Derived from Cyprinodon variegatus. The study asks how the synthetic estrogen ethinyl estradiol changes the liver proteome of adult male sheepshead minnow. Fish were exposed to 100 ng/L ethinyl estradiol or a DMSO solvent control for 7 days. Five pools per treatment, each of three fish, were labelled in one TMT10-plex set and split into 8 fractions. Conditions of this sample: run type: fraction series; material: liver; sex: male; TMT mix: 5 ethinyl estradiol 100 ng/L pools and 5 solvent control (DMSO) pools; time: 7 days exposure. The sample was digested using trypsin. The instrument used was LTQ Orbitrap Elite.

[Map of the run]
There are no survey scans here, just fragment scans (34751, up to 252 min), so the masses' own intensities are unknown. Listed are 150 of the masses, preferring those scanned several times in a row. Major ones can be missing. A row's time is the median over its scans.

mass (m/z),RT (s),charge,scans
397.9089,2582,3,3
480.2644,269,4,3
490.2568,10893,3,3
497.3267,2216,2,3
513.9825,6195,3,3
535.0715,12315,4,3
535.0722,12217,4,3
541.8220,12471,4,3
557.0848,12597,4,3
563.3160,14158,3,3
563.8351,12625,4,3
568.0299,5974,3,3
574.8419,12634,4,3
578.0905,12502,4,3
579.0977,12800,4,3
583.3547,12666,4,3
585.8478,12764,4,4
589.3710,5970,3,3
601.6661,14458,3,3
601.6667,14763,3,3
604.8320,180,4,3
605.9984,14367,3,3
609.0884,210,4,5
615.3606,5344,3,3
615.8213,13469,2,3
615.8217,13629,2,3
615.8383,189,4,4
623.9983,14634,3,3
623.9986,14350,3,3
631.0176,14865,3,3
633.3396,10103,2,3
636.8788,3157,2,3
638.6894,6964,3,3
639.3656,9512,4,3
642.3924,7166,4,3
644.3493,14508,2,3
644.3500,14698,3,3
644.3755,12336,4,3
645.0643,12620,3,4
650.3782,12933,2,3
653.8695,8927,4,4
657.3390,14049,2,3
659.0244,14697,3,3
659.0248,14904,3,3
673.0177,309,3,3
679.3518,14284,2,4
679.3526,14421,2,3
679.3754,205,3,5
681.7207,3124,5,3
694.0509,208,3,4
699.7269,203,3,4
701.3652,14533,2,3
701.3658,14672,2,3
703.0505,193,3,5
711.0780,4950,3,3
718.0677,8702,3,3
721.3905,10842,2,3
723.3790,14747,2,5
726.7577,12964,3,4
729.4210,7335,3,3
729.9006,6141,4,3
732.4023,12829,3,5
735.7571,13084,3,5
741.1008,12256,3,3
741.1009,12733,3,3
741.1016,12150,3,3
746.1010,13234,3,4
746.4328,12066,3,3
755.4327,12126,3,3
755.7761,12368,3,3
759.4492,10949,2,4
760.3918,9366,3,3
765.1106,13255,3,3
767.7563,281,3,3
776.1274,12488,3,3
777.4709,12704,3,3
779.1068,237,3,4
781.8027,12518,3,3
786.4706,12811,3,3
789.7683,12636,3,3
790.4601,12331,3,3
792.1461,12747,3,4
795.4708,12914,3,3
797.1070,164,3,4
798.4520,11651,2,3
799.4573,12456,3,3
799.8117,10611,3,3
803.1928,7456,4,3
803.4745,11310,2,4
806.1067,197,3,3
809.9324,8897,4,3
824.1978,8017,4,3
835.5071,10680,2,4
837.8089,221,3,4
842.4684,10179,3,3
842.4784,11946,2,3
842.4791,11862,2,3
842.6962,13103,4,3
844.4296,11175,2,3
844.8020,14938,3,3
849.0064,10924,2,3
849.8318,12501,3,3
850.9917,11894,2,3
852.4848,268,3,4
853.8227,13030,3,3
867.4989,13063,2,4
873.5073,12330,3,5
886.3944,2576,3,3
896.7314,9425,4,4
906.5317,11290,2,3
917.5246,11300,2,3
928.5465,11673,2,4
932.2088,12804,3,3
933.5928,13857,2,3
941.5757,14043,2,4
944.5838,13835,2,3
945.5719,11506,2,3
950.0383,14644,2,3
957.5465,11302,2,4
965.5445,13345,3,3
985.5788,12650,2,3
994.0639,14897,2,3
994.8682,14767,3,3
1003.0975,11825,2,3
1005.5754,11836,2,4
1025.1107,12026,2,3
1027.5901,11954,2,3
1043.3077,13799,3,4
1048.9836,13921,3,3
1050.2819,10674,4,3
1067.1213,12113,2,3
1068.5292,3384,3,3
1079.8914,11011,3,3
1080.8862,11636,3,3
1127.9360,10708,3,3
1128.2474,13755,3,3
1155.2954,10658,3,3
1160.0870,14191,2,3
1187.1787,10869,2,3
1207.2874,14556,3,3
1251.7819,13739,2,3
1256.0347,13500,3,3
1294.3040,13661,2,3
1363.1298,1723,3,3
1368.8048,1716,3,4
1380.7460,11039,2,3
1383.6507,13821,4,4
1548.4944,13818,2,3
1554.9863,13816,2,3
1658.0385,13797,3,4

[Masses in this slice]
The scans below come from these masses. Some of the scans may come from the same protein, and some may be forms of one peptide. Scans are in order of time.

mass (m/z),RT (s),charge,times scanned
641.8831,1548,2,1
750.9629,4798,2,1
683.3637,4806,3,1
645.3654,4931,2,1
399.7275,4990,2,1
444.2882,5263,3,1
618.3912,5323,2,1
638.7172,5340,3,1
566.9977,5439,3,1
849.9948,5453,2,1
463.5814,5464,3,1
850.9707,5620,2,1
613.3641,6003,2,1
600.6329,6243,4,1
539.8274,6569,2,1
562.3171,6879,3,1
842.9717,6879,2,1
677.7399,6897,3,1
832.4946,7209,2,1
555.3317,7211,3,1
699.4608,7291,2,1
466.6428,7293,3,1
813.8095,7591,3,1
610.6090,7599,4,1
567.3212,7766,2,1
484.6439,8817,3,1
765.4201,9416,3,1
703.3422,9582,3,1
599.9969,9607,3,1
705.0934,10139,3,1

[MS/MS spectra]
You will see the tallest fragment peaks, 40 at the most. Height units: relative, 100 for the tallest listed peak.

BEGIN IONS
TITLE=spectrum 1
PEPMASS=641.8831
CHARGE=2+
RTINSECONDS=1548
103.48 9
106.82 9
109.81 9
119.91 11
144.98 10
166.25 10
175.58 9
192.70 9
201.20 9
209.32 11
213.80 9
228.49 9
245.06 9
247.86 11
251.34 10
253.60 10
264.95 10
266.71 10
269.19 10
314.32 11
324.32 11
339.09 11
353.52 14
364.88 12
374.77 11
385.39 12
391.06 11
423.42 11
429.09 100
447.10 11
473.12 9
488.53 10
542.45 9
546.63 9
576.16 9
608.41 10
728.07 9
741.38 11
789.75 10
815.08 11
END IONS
Labelled peaks: none
ID: not identified

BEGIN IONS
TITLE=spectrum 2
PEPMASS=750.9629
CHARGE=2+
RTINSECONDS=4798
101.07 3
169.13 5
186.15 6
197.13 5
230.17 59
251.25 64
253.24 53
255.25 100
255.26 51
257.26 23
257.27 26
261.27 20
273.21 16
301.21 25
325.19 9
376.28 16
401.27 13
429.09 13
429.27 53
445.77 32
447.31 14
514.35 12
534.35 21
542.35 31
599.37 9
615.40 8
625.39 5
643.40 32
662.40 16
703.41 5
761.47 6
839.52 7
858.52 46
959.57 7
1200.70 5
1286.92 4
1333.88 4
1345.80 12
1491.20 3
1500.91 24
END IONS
Labelled peaks:
376.28 → y1 +K[+229.1629]
447.31 → y2 +A
534.35 → y3 +S
662.40 → y4 +Q
761.47 → y5 +V
858.52 → y6 +P
959.57 → y7 +T
301.21 → b1 +[+229.1629]-A
429.27 → b2 +Q
542.35 → b3 +L
643.40 → b4 +T
839.52 → b6 +PV
625.39 → b4-H2O
273.21 → a1
401.27 → a2
514.35 → a3
615.40 → a4
1500.91 → precursor
325.19 → internal PVQ
101.07 → imm(Q)
230.17 → cleaved tag
ID: [+229.1629]-AQLTPVQSAK[+229.1629]
Estimated confidence: 99%

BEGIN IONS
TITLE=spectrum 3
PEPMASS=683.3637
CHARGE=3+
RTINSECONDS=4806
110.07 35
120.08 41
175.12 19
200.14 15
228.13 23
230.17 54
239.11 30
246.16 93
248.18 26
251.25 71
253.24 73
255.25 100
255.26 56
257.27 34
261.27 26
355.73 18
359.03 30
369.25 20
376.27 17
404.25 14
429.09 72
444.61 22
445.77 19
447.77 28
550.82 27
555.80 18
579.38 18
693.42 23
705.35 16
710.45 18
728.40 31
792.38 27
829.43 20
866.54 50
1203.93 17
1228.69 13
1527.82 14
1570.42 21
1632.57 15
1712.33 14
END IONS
Labelled peaks:
175.12 → y1 +R
246.16 → y2 +A
705.35 → y7
792.38 → y8 +S
710.45 → b4
355.73 → b4++
404.25 → b5++ +P
447.77 → b6++ +S
579.38 → b3-NH3
693.42 → b4-NH3
120.08 → imm(F)
230.17 → cleaved tag
ID: [+229.1629]-RPLNPSSFQSSSGIDAR
Estimated confidence: 90%

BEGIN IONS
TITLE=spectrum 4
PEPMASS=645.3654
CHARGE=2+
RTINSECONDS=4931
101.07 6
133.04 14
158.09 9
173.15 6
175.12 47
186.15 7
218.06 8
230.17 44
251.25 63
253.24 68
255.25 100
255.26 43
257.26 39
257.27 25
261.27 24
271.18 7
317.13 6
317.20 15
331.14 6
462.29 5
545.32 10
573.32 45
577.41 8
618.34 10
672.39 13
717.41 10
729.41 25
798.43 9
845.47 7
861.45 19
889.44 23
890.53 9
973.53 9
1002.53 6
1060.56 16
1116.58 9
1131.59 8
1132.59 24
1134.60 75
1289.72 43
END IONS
Labelled peaks:
175.12 → y1 +R
618.34 → y5
717.41 → y6 +V
845.47 → y7 +Q
973.53 → y8 +Q
317.20 → b1 +[+229.1629]-S
573.32 → b3 +QQ
672.39 → b4 +V
729.41 → b5 +G
889.44 → b6 +C[+57.0215]
1002.53 → b7 +L
158.09 → y1-NH3
271.18 → y2-NH3
545.32 → a3
861.45 → a6
1289.72 → precursor
317.13 → internal VGC[+57.0215]
331.14 → internal GC[+57.0215]L
101.07 → imm(Q)
133.04 → imm(C(cam))
230.17 → cleaved tag
ID: [+229.1629]-SQQVGC[+57.0215]LLR
Estimated confidence: 99%

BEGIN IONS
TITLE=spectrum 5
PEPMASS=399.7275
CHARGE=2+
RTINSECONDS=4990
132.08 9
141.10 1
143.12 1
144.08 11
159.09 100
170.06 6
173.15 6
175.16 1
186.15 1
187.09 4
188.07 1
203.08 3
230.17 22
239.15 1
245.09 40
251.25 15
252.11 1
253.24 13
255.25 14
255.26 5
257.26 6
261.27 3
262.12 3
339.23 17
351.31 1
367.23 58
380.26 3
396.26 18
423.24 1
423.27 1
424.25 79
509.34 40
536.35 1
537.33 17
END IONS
Labelled peaks: none
ID: none found

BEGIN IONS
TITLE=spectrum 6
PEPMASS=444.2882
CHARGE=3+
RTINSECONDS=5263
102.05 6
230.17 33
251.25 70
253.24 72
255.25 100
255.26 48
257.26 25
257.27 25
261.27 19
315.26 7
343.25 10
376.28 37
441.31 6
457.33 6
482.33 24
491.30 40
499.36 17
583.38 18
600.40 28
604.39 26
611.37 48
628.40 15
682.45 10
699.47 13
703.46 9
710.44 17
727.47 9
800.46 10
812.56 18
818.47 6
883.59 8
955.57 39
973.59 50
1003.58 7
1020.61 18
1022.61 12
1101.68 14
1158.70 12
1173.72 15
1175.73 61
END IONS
Labelled peaks:
376.28 → y1 +K[+229.1629]
491.30 → y2 +D
604.39 → y3 +L
703.46 → y4 +V
343.25 → b1 +[+229.1629]-L
499.36 → b2 +R
628.40 → b3 +E
727.47 → b4 +V
955.57 → b6 +LD
482.33 → b2-NH3
611.37 → b3-NH3
710.44 → b4-NH3
315.26 → a1
600.40 → a3
699.47 → a4
102.05 → imm(E)
230.17 → cleaved tag
ID: [+229.1629]-LREVLDK[+229.1629]
Estimated confidence: 99%

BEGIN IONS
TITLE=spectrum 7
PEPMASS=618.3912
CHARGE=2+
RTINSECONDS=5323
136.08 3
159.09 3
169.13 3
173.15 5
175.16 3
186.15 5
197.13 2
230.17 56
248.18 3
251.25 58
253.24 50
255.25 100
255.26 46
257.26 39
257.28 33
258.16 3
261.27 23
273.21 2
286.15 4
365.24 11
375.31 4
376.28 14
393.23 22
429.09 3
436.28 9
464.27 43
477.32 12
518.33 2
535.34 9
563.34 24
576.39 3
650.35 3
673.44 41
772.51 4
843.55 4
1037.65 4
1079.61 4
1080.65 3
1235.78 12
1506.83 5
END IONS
Labelled peaks:
376.28 → y1 +K[+229.1629]
477.32 → y2 +T
576.39 → y3 +V
673.44 → y4 +P
772.51 → y5 +V
843.55 → y6 +A
393.23 → b1 +[+229.1629]-Y
464.27 → b2 +A
563.34 → b3 +V
365.24 → a1
436.28 → a2
535.34 → a3
1235.78 → precursor
136.08 → imm(Y)
230.17 → cleaved tag
ID: [+229.1629]-YAVPVTK[+229.1629]
Estimated confidence: 99%

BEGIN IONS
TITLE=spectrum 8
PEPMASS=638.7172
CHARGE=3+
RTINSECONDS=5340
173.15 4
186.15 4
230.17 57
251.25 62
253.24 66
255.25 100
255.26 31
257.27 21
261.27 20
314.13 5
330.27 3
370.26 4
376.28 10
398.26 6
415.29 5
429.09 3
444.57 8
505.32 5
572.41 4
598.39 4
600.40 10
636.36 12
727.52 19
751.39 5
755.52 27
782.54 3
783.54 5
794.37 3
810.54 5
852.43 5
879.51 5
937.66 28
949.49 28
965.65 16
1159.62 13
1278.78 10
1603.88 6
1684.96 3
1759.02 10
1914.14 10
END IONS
Labelled peaks:
376.28 → y1 +K[+229.1629]
505.32 → y2 +E
636.36 → y3 +M
751.39 → y4 +D
852.43 → y5 +T
949.49 → y6 +P
1159.62 → y8 +PL
398.26 → b2 +[+229.1629]-PA
755.52 → b3 +K[+229.1629]
965.65 → b5 +PL
1278.78 → b8 +PTD
370.26 → a2
727.52 → a3
937.66 → a5
1914.14 → precursor
314.13 → internal PTD
230.17 → cleaved tag
ID: [+229.1629]-PAK[+229.1629]PLPTDMEK[+229.1629]
Estimated confidence: 99%

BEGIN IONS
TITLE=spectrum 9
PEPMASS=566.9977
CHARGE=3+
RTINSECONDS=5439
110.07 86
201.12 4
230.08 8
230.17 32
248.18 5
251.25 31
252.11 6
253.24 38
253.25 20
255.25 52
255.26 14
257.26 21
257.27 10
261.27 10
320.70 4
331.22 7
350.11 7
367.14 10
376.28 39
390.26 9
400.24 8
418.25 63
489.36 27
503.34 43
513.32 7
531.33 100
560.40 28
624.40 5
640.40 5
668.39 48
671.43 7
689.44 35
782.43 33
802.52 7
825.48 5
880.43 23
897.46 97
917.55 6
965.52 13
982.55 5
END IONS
Labelled peaks:
376.28 → y1 +K[+229.1629]
489.36 → y2 +L
560.40 → y3 +A
689.44 → y4 +E
802.52 → y5 +I
917.55 → y6 +D
331.22 → b1 +[+229.1629]-T
418.25 → b2 +S
531.33 → b3 +I
668.39 → b4 +H
782.43 → b5 +N
897.46 → b6 +D
671.43 → y4-H2O
400.24 → b2-H2O
513.32 → b3-H2O
880.43 → b6-NH3
390.26 → a2
503.34 → a3
640.40 → a4
201.12 → internal SI
230.08 → internal ND
252.11 → internal HN
367.14 → internal HND
110.07 → imm(H)
230.17 → cleaved tag
ID: [+229.1629]-TSIHNDIEALK[+229.1629]
Estimated confidence: 99%

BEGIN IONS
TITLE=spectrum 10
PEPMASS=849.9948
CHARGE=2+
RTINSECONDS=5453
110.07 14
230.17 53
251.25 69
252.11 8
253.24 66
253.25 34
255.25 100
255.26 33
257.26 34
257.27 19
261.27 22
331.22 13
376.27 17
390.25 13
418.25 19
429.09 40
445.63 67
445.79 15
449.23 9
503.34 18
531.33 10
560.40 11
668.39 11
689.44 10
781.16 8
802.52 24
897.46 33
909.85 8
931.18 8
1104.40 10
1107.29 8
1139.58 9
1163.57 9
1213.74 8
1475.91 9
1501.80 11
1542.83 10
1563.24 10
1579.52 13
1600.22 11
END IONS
Same neutral mass as scan 9, in a different charge state and at about the same time. Shared peaks include that scan's b2, b3, b4, b6, y1, y3, y4 and y5.
Labelled peaks:
376.27 → y1 +K[+229.1629]
560.40 → y3 +AL
689.44 → y4 +E
802.52 → y5 +I
331.22 → b1 +[+229.1629]-T
418.25 → b2 +S
531.33 → b3 +I
668.39 → b4 +H
897.46 → b6 +ND
449.23 → b6++
1139.58 → b8 +IE
390.25 → a2
503.34 → a3
110.07 → imm(H)
230.17 → cleaved tag
ID: [+229.1629]-TSIHNDIEALK[+229.1629]
Estimated confidence: 99%

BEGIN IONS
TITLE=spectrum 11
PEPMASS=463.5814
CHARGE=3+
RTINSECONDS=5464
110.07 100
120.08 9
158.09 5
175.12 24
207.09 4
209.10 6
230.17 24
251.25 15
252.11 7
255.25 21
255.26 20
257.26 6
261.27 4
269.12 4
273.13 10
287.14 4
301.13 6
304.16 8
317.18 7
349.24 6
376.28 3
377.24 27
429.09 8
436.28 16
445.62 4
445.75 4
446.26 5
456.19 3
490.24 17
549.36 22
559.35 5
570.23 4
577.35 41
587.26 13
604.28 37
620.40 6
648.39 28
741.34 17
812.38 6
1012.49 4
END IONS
Labelled peaks:
175.12 → y1 +R
304.16 → y2 +E
490.24 → y3 +W
604.28 → y4 +N
741.34 → y5 +H
812.38 → y6 +A
1012.49 → y8 +SL
377.24 → b1 +[+229.1629]-F
577.35 → b3 +SL
648.39 → b4 +A
158.09 → y1-NH3
287.14 → y2-NH3
587.26 → y4-NH3
446.26 → b2-H2O
559.35 → b3-H2O
349.24 → a1
436.28 → a2
549.36 → a3
620.40 → a4
209.10 → internal AH
252.11 → internal HN
273.13 → internal NW-CO
301.13 → internal NW
110.07 → imm(H)
120.08 → imm(F)
230.17 → cleaved tag
ID: [+229.1629]-FSLAHNWER
Estimated confidence: 99%

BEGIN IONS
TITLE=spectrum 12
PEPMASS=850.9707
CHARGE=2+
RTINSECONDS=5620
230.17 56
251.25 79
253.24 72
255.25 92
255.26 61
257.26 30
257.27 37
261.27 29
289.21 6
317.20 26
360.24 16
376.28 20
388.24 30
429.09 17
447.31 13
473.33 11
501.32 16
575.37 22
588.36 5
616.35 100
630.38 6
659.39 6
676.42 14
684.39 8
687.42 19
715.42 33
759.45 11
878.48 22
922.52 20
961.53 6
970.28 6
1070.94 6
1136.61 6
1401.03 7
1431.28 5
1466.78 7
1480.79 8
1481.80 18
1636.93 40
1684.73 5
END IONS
Labelled peaks:
376.28 → y1 +K[+229.1629]
447.31 → y2 +A
575.37 → y3 +Q
676.42 → y4 +T
317.20 → b1 +[+229.1629]-S
388.24 → b2 +A
501.32 → b3 +I
616.35 → b4 +D
715.42 → b5 +V
878.48 → b6 +Y
659.39 → y4-NH3
759.45 → y5-CH4SO
922.52 → y6-CH4SO
1136.61 → y8-CH4SO
289.21 → a1
360.24 → a2
473.33 → a3
588.36 → a4
687.42 → a5
230.17 → cleaved tag
ID: [+229.1629]-SAIDVYM[+15.9949]TQAK[+229.1629]
Estimated confidence: 99%

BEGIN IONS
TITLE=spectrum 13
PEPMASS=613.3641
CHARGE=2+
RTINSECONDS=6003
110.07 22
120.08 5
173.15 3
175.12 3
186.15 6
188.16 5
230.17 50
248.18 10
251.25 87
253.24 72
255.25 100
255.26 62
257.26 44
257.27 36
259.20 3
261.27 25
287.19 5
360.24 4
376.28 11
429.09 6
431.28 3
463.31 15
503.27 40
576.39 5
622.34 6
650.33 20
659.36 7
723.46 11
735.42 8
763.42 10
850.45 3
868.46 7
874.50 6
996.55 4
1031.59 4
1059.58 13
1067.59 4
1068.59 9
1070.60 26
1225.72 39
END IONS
Labelled peaks:
376.28 → y1 +K[+229.1629]
463.31 → y2 +S
576.39 → y3 +L
723.46 → y4 +F
287.19 → b1 +[+229.1629]-G
503.27 → b3 +TD
650.33 → b4 +F
763.42 → b5 +L
850.45 → b6 +S
259.20 → a1
360.24 → a2
622.34 → a4
735.42 → a5
1225.72 → precursor
120.08 → imm(F)
230.17 → cleaved tag
ID: [+229.1629]-GTDFLSK[+229.1629]
Estimated confidence: 95%

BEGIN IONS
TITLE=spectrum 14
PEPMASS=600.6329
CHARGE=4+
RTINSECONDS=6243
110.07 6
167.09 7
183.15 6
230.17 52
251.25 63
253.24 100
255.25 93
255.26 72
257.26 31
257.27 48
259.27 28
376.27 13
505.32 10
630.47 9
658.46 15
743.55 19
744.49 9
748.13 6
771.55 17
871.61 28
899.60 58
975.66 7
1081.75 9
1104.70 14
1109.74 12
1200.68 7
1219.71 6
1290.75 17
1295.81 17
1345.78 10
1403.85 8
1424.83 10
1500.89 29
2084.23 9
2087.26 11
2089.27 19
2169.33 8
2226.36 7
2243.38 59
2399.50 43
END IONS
Labelled peaks:
376.27 → y1 +K[+229.1629]
505.32 → y2 +E
975.66 → y4 +IK[+229.1629]
1104.70 → y5 +E
1219.71 → y6 +D
1290.75 → y7 +A
1403.85 → y8 +L
1500.89 → y9 +P
658.46 → b2 +[+229.1629]-AK[+229.1629]
771.55 → b3 +L
899.60 → b4 +Q
1109.74 → b6 +PL
1295.81 → b8 +AD
1424.83 → b9 +E
630.47 → a2
743.55 → a3
871.61 → a4
1081.75 → a6
2399.50 → precursor
230.17 → cleaved tag
ID: [+229.1629]-AK[+229.1629]LQPLADEIK[+229.1629]EK[+229.1629]
Estimated confidence: 99%

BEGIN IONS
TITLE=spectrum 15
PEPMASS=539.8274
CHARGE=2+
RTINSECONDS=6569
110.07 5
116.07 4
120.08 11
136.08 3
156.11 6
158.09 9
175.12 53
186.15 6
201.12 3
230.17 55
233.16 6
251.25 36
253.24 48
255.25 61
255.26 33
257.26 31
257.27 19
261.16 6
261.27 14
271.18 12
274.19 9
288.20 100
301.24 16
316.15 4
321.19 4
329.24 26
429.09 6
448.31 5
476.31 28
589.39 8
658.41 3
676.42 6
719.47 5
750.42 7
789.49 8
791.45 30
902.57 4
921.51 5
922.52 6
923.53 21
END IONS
Labelled peaks:
175.12 → y1 +R
288.20 → y2 +I
750.42 → y6
329.24 → b1 +[+229.1629]-V
476.31 → b2 +F
589.39 → b3 +I
676.42 → b4 +S
791.45 → b5 +D
158.09 → y1-NH3
271.18 → y2-NH3
658.41 → b4-H2O
301.24 → a1
448.31 → a2
201.12 → internal IS
233.16 → internal FI-CO
261.16 → internal FI
316.15 → internal ISD
120.08 → imm(F)
230.17 → cleaved tag
ID: [+229.1629]-VFISDIR
Estimated confidence: 99%

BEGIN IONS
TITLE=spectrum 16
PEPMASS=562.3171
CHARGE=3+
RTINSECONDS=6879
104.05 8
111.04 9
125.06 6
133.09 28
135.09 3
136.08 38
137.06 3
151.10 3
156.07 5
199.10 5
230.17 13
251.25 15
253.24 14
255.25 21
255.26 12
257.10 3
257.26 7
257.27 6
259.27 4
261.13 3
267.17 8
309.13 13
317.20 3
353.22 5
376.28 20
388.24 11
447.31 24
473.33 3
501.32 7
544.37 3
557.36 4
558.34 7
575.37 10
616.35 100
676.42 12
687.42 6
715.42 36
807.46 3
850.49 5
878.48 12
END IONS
Against scan 12, the neutral mass is about 16.00 Da lighter. Shared peaks include scan 12's b3, b4, b5, b6, y1, y2, y3 and y4.
Labelled peaks:
376.28 → y1 +K[+229.1629]
447.31 → y2 +A
575.37 → y3 +Q
676.42 → y4 +T
807.46 → y5 +M
317.20 → b1 +[+229.1629]-S
388.24 → b2 +A
501.32 → b3 +I
616.35 → b4 +D
715.42 → b5 +V
878.48 → b6 +Y
557.36 → y3-H2O
558.34 → y3-NH3
473.33 → a3
687.42 → a5
850.49 → a6
104.05 → imm(M)
136.08 → imm(Y)
230.17 → cleaved tag
ID: [+229.1629]-SAIDVYMTQAK[+229.1629]
Estimated confidence: 99%

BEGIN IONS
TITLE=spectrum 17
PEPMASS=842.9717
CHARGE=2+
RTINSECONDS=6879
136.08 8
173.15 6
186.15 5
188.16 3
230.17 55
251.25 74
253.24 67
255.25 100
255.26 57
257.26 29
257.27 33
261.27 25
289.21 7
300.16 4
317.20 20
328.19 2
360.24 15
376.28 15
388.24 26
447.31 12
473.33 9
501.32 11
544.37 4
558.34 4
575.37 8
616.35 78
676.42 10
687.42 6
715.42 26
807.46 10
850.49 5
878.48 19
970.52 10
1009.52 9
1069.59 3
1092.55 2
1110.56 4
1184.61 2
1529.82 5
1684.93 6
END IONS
Same neutral mass as scan 16, at another charge and at about the same time. Recurring here: scan 16's b4, b5, b6, y1, y2, y3, y4 and y5.
Labelled peaks:
376.28 → y1 +K[+229.1629]
447.31 → y2 +A
575.37 → y3 +Q
676.42 → y4 +T
807.46 → y5 +M
970.52 → y6 +Y
1069.59 → y7 +V
1184.61 → y8 +D
317.20 → b1 +[+229.1629]-S
388.24 → b2 +A
501.32 → b3 +I
616.35 → b4 +D
715.42 → b5 +V
878.48 → b6 +Y
1009.52 → b7 +M
1110.56 → b8 +T
558.34 → y3-NH3
1092.55 → b8-H2O
289.21 → a1
360.24 → a2
473.33 → a3
687.42 → a5
850.49 → a6
1684.93 → precursor
300.16 → internal AID
328.19 → internal IDV
136.08 → imm(Y)
230.17 → cleaved tag
ID: [+229.1629]-SAIDVYMTQAK[+229.1629]
Estimated confidence: 99%

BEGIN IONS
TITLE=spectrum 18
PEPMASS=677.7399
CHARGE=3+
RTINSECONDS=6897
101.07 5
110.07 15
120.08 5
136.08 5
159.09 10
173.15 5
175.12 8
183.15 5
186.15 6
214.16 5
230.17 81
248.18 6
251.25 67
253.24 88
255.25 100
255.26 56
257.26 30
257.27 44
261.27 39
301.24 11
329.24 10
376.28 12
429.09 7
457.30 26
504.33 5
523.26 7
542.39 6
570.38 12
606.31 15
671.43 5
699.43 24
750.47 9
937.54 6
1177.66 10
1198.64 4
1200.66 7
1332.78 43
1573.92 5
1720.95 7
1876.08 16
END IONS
Labelled peaks:
175.12 → y1 +R
523.26 → y4 +YNA
1332.78 → y9
329.24 → b1 +[+229.1629]-V
457.30 → b2 +Q
570.38 → b3 +L
699.43 → b4 +E
301.24 → a1
542.39 → a3
671.43 → a4
101.07 → imm(Q)
136.08 → imm(Y)
230.17 → cleaved tag
ID: [+229.1629]-VQLEPIIK[+229.1629]EYNAR
Estimated confidence: 99%

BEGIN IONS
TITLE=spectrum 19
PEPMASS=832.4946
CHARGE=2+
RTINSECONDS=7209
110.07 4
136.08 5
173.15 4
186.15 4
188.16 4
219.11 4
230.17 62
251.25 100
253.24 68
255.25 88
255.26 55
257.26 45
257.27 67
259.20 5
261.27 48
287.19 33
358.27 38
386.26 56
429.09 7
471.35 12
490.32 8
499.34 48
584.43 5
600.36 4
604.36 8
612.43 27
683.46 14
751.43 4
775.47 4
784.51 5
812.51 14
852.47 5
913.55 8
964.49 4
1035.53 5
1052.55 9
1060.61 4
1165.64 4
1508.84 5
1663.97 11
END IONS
Labelled peaks:
490.32 → y2 +K[+229.1629]N
604.36 → y3 +N
751.43 → y4 +F
852.47 → y5 +T
1052.55 → y7 +AE
1165.64 → y8 +I
287.19 → b1 +[+229.1629]-G
386.26 → b2 +V
499.34 → b3 +I
612.43 → b4 +I
683.46 → b5 +A
812.51 → b6 +E
913.55 → b7 +T
1060.61 → b8 +F
964.49 → y6-NH3
1035.53 → y7-NH3
259.20 → a1
358.27 → a2
471.35 → a3
584.43 → a4
784.51 → a6
1663.97 → precursor
230.17 → cleaved tag
ID: [+229.1629]-GVIIAETFNK[+229.1629]N
Estimated confidence: 99%

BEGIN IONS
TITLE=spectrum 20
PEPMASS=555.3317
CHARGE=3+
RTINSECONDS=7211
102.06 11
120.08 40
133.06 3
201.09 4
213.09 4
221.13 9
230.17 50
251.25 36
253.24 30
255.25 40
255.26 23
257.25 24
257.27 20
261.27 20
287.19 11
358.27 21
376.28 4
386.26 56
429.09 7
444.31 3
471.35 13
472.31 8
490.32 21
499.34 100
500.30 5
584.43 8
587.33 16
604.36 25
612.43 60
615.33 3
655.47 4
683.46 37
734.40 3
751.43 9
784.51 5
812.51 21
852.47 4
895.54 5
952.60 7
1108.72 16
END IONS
The same neutral mass as scan 19, at another charge and at about the same time. The peaks in common include that scan's b3, b4, b5, b6, y2, y3, y4 and y5.
Labelled peaks:
133.06 → y1 +N
490.32 → y2 +K[+229.1629]
604.36 → y3 +N
751.43 → y4 +F
852.47 → y5 +T
287.19 → b1 +[+229.1629]-G
386.26 → b2 +V
499.34 → b3 +I
612.43 → b4 +I
683.46 → b5 +A
812.51 → b6 +E
472.31 → y2-H2O
587.33 → y3-NH3
734.40 → y4-NH3
895.54 → b7-H2O
358.27 → a2
471.35 → a3
584.43 → a4
655.47 → a5
784.51 → a6
201.09 → internal AE
102.06 → imm(E)
120.08 → imm(F)
230.17 → cleaved tag
ID: [+229.1629]-GVIIAETFNK[+229.1629]N
Estimated confidence: 99%

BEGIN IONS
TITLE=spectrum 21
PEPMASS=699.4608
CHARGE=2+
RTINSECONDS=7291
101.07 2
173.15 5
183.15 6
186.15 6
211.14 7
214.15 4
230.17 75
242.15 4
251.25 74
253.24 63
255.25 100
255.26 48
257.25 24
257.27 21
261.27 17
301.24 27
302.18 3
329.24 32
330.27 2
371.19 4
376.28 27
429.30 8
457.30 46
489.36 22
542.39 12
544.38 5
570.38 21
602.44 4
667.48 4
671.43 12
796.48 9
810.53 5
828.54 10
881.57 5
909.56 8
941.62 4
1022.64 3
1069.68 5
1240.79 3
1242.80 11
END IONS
Relative to scan 18, this peptide measures about 633.29 Da lighter. The peaks in common include that scan's b1, b2 and b3.
Labelled peaks:
376.28 → y1 +K[+229.1629]
489.36 → y2 +I
602.44 → y3 +I
828.54 → y5 +EP
941.62 → y6 +L
1069.68 → y7 +Q
329.24 → b1 +[+229.1629]-V
457.30 → b2 +Q
570.38 → b3 +L
796.48 → b5 +EP
909.56 → b6 +I
1022.64 → b7 +I
810.53 → y5-H2O
301.24 → a1
429.30 → a2
542.39 → a3
881.57 → a6
371.19 → internal QLE
101.07 → imm(Q)
230.17 → cleaved tag
ID: [+229.1629]-VQLEPIIK[+229.1629]
Estimated confidence: 99%

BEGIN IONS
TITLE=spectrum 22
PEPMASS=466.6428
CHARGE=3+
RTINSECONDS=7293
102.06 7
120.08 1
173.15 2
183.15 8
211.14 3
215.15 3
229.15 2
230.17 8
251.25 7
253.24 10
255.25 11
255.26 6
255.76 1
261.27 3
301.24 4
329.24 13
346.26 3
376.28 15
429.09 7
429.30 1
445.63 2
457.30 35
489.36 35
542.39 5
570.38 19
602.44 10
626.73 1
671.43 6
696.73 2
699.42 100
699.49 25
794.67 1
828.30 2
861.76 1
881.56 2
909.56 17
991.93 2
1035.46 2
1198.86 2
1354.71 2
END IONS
The same neutral mass as scan 21, in a different charge state and at about the same time. The peaks in common include that scan's b1, b2, b3, b6, y1, y2 and y3.
Labelled peaks:
376.28 → y1 +K[+229.1629]
489.36 → y2 +I
602.44 → y3 +I
699.49 → y4 +P
329.24 → b1 +[+229.1629]-V
457.30 → b2 +Q
570.38 → b3 +L
699.42 → b4 +E
909.56 → b6 +PI
301.24 → a1
429.30 → a2
542.39 → a3
671.43 → a4
881.56 → a6
183.15 → internal PI-CO
211.14 → internal PI
102.06 → imm(E)
230.17 → cleaved tag
ID: [+229.1629]-VQLEPIIK[+229.1629]
Estimated confidence: 99%

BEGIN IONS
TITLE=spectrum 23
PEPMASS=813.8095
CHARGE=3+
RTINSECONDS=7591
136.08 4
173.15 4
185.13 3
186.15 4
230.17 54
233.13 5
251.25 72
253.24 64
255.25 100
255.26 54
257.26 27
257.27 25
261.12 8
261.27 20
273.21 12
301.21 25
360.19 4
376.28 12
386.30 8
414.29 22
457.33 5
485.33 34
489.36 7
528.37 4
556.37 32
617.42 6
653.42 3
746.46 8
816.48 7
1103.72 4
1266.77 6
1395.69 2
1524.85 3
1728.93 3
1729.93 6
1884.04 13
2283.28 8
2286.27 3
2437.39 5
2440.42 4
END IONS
Labelled peaks:
376.28 → y1 +K[+229.1629]
489.36 → y2 +L
617.42 → y3 +Q
746.46 → y4 +E
1103.72 → y5 +K[+229.1629]
1266.77 → y6 +Y
1884.04 → y11
301.21 → b1 +[+229.1629]-A
414.29 → b2 +L
485.33 → b3 +A
556.37 → b4 +A
653.42 → b5 +P
816.48 → b6 +Y
273.21 → a1
386.30 → a2
457.33 → a3
528.37 → a4
360.19 → internal PYV
136.08 → imm(Y)
230.17 → cleaved tag
ID: [+229.1629]-ALAAPYVEEYK[+229.1629]EQLK[+229.1629]
Estimated confidence: 99%

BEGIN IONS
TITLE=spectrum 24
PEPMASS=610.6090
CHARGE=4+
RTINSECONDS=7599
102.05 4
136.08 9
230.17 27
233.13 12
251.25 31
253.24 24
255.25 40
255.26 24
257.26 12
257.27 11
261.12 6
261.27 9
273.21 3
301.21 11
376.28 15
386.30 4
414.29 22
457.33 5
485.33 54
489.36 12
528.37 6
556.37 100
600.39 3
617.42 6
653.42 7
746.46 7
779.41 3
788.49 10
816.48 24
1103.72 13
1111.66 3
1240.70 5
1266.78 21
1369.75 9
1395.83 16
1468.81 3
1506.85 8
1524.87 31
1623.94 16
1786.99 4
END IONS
The same neutral mass as scan 23, at another charge and at about the same time. The peaks in common include that scan's b5, b6, y1, y2, y3, y4, y5 and y6.
Labelled peaks:
376.28 → y1 +K[+229.1629]
489.36 → y2 +L
617.42 → y3 +Q
746.46 → y4 +E
1103.72 → y5 +K[+229.1629]
1266.78 → y6 +Y
1395.83 → y7 +E
1524.87 → y8 +E
1623.94 → y9 +V
1786.99 → y10 +Y
301.21 → b1 +[+229.1629]-A
414.29 → b2 +L
485.33 → b3 +A
556.37 → b4 +A
653.42 → b5 +P
816.48 → b6 +Y
600.39 → y3-NH3
1506.85 → y8-H2O
273.21 → a1
386.30 → a2
457.33 → a3
528.37 → a4
788.49 → a6
233.13 → internal PY-CO
261.12 → internal PY
779.41 → internal EEYK[+229.1629]
102.05 → imm(E)
136.08 → imm(Y)
230.17 → cleaved tag
ID: [+229.1629]-ALAAPYVEEYK[+229.1629]EQLK[+229.1629]
Estimated confidence: 99%

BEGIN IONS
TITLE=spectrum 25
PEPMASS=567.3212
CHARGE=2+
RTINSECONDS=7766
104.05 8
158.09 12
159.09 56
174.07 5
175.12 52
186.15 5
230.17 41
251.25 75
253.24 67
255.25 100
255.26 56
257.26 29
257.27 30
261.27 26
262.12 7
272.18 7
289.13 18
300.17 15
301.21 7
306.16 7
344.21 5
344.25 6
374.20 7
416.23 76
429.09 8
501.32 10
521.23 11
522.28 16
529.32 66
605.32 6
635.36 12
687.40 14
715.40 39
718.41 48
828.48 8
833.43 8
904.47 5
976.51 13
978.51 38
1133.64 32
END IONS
Labelled peaks:
175.12 → y1 +R
306.16 → y2 +M
605.32 → y4 +WL
718.41 → y5 +I
833.43 → y6 +D
301.21 → b1 +[+229.1629]-A
416.23 → b2 +D
529.32 → b3 +I
715.40 → b4 +W
828.48 → b5 +L
158.09 → y1-NH3
289.13 → y2-NH3
501.32 → a3
687.40 → a4
1133.64 → precursor
272.18 → internal IW-CO
300.17 → internal IW
104.05 → imm(M)
159.09 → imm(W)
230.17 → cleaved tag
ID: [+229.1629]-ADIWLMR
Estimated confidence: 50%
Other possibilities: [+229.1629]-ADLWLMR [50%]

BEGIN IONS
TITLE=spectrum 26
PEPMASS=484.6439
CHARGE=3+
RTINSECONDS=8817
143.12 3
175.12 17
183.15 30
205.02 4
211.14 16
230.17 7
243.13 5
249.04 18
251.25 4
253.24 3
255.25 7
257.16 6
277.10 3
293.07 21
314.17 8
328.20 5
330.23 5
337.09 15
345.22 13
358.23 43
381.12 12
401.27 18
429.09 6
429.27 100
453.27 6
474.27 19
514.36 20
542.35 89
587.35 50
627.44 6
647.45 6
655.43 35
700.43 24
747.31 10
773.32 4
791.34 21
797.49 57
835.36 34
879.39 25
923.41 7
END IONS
Labelled peaks:
175.12 → y1 +R
345.22 → y3 +AV
474.27 → y4 +E
587.35 → y5 +I
700.43 → y6 +I
797.49 → y7 +P
358.23 → b1 +[+229.1629]-Q
429.27 → b2 +A
542.35 → b3 +L
655.43 → b4 +I
257.16 → y2-NH3
328.20 → y3-NH3
330.23 → a1
401.27 → a2
514.36 → a3
627.44 → a4
183.15 → internal IP-CO
211.14 → internal IP
243.13 → internal IE
314.17 → internal IEA
453.27 → internal PIIE
230.17 → cleaved tag
ID: [+229.1629]-QALIPIIEAVR
Estimated confidence: 99%

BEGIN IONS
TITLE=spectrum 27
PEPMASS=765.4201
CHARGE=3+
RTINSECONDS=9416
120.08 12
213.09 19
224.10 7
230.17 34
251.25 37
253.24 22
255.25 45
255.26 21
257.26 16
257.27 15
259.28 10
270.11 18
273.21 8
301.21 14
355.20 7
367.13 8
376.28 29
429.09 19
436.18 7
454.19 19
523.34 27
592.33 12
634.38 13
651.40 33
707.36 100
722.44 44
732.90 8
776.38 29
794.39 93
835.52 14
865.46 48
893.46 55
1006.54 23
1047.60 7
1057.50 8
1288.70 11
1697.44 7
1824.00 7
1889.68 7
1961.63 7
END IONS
Labelled peaks:
376.28 → y1 +K[+229.1629]
523.34 → y2 +F
651.40 → y3 +Q
722.44 → y4 +A
835.52 → y5 +I
1047.60 → y7 +PD
1288.70 → y10 +PSG
301.21 → b1 +[+229.1629]-A
592.33 → b4 +SGF
707.36 → b5 +D
794.39 → b6 +S
893.46 → b7 +V
1006.54 → b8 +L
634.38 → y3-NH3
776.38 → b6-H2O
273.21 → a1
865.46 → a7
213.09 → internal PD
270.11 → internal GPD
355.20 → internal LPSG
454.19 → internal PSGPD
120.08 → imm(F)
230.17 → cleaved tag
ID: [+229.1629]-ASGFDSVLPSGPDIAQFK[+229.1629]
Estimated confidence: 99%

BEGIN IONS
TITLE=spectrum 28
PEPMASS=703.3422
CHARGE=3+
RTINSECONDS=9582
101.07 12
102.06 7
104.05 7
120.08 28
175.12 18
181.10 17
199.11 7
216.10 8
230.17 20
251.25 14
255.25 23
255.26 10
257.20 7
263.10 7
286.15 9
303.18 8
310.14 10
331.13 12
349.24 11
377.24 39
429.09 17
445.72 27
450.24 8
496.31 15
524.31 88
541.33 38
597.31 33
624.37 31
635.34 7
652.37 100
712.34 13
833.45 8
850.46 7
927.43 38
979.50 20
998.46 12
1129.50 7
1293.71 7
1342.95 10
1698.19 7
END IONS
Labelled peaks:
175.12 → y1 +R
303.18 → y2 +Q
450.24 → y3 +F
597.31 → y4 +F
712.34 → y5 +D
927.43 → y7 +SQ
998.46 → y8 +A
1129.50 → y9 +M
377.24 → b1 +[+229.1629]-F
524.31 → b2 +F
652.37 → b3 +Q
850.46 → b5 +PT
979.50 → b6 +E
286.15 → y2-NH3
635.34 → b3-NH3
833.45 → b5-NH3
349.24 → a1
496.31 → a2
624.37 → a3
181.10 → internal PT-H2O
199.11 → internal PT
216.10 → internal SQ
263.10 → internal DF
331.13 → internal SQD
101.07 → imm(Q)
102.06 → imm(E)
104.05 → imm(M)
120.08 → imm(F)
230.17 → cleaved tag
ID: [+229.1629]-FFQPTEMASQDFFQR
Estimated confidence: 99%

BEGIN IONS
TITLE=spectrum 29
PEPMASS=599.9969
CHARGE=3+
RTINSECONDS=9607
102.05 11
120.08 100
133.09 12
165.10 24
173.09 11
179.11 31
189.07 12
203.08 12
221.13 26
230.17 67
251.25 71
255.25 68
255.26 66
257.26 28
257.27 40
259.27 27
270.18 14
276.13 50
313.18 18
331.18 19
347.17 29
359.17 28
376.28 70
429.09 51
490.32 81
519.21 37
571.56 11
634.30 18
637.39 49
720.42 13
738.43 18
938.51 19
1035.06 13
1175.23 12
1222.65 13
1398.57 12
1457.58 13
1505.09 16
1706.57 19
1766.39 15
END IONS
Labelled peaks:
376.28 → y1 +K[+229.1629]
490.32 → y2 +N
637.39 → y3 +F
738.43 → y4 +T
938.51 → y6 +AE
276.13 → b2 +FQ
347.17 → b3 +A
634.30 → b6 +MGV
720.42 → y4-H2O
270.18 → internal GVI
359.17 → internal AMGV
102.05 → imm(E)
120.08 → imm(F)
230.17 → cleaved tag
ID: FQAMGVIIAETFNK[+229.1629]
Estimated confidence: 99%

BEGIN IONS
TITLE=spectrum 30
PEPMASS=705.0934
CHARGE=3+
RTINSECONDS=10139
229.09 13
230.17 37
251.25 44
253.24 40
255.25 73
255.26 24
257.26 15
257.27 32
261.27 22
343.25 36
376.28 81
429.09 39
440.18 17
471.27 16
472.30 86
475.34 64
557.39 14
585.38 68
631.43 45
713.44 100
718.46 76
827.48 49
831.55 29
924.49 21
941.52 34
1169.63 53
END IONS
Labelled peaks:
376.28 → y1 +K[+229.1629]
475.34 → y2 +V
631.43 → y4 +GV
718.46 → y5 +S
831.55 → y6 +L
343.25 → b1 +[+229.1629]-I
472.30 → b2 +E
585.38 → b3 +L
713.44 → b4 +Q
827.48 → b5 +N
941.52 → b6 +N
1169.63 → b8 +LD
924.49 → b6-NH3
557.39 → a3
229.09 → internal NN
230.17 → cleaved tag
ID: [+229.1629]-IELQNNLDILSGVVK[+229.1629]
Estimated confidence: 99%

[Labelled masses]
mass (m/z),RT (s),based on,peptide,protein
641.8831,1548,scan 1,not assigned,-
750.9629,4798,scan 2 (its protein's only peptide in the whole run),[+229.1629]-AQLTPVQSAK[+229.1629],Coronin (A0A3Q2FRE5) (rests on one peptide)
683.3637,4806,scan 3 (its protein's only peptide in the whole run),[+229.1629]-RPLNPSSFQSSSGIDAR,ERO1-like protein alpha (A0A3Q2DTG1) (rests on one peptide)
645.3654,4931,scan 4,[+229.1629]-SQQVGC[+57.0215]LLR,AP-2 complex subunit alpha (A0A3Q2DQA5)
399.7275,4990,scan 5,not assigned,-
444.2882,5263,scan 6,[+229.1629]-LREVLDK[+229.1629],Apolipoprotein A-Ib (A0A3Q2D4Y7)
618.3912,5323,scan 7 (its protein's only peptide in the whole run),[+229.1629]-YAVPVTK[+229.1629],"Myosin Ic, paralog b (A0A3Q2GJI7) (rests on one peptide)"
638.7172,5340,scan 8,[+229.1629]-PAK[+229.1629]PLPTDMEK[+229.1629],UDP-glucuronosyltransferase (A0A3Q2D3L8)
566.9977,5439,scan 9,[+229.1629]-TSIHNDIEALK[+229.1629],Apolipoprotein A-Ib (A0A3Q2D4Y7)
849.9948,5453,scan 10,[+229.1629]-TSIHNDIEALK[+229.1629],Apolipoprotein A-Ib (A0A3Q2D4Y7)
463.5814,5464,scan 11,[+229.1629]-FSLAHNWER,UDP-glucuronosyltransferase (A0A3Q2D3L8)
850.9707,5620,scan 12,[+229.1629]-SAIDVYM[+15.9949]TQAK[+229.1629],Apolipoprotein A-Ib (A0A3Q2D4Y7)
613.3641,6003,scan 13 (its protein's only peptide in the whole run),[+229.1629]-GTDFLSK[+229.1629],NADH dehydrogenase [ubiquinone] 1 alpha subcomplex subunit 6 (A0A3Q2FH80) (rests on one peptide)
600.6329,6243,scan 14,[+229.1629]-AK[+229.1629]LQPLADEIK[+229.1629]EK[+229.1629],Apolipoprotein A-Ib (A0A3Q2D4Y7)
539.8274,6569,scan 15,[+229.1629]-VFISDIR,AP-2 complex subunit alpha (A0A3Q2DQA5)
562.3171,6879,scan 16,[+229.1629]-SAIDVYMTQAK[+229.1629],Apolipoprotein A-Ib (A0A3Q2D4Y7)
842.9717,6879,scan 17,[+229.1629]-SAIDVYMTQAK[+229.1629],Apolipoprotein A-Ib (A0A3Q2D4Y7)
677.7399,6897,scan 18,[+229.1629]-VQLEPIIK[+229.1629]EYNAR,Apolipoprotein A-Ib (A0A3Q2D4Y7)
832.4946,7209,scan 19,[+229.1629]-GVIIAETFNK[+229.1629]N,Apolipoprotein A-Ib (A0A3Q2D4Y7)
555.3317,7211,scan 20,[+229.1629]-GVIIAETFNK[+229.1629]N,Apolipoprotein A-Ib (A0A3Q2D4Y7)
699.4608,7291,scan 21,[+229.1629]-VQLEPIIK[+229.1629],Apolipoprotein A-Ib (A0A3Q2D4Y7)
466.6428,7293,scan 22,[+229.1629]-VQLEPIIK[+229.1629],Apolipoprotein A-Ib (A0A3Q2D4Y7)
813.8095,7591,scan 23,[+229.1629]-ALAAPYVEEYK[+229.1629]EQLK[+229.1629],Apolipoprotein A-Ib (A0A3Q2D4Y7)
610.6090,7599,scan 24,[+229.1629]-ALAAPYVEEYK[+229.1629]EQLK[+229.1629],Apolipoprotein A-Ib (A0A3Q2D4Y7)
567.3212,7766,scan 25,[+229.1629]-ADIWLMR (I or L uncertain),UDP-glucuronosyltransferase (A0A3Q2D3L8)
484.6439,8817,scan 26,[+229.1629]-QALIPIIEAVR,Apolipoprotein A-Ib (A0A3Q2D4Y7)
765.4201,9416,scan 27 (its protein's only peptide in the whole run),[+229.1629]-ASGFDSVLPSGPDIAQFK[+229.1629],ADP-ribosylation factor GTPase activating protein 2 (A0A3Q2E4Y5) (rests on one peptide)
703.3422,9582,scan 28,[+229.1629]-FFQPTEMASQDFFQR,AP-2 complex subunit alpha (A0A3Q2DQA5)
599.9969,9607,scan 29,FQAMGVIIAETFNK[+229.1629],Apolipoprotein A-Ib (A0A3Q2D4Y7)
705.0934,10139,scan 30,[+229.1629]-IELQNNLDILSGVVK[+229.1629],UDP-glucuronosyltransferase (A0A3Q2D3L8)

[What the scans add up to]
- Scans 4, 15 and 28: 3 peptides of AP-2 complex subunit alpha (A0A3Q2DQA5). These scans cover residues 15-21, 849-863 and 921-929 of its 948 residues.
- Scans 6, 9, 10, 12, 14, 16, 17, 18, 19, 20, 21, 22, 23, 24, 26 and 29: 10 peptides of Apolipoprotein A-Ib (A0A3Q2D4Y7). These scans cover residues 34-44, 104-114, 124-130, 137-149, 181-191, 203-217 and 236-263 of its 263 residues.
- Scans 8, 11, 25 and 30: 4 peptides of UDP-glucuronosyltransferase (A0A3Q2D3L8). These scans cover residues 117-131, 173-181, 252-258 and 283-293 of its 529 residues.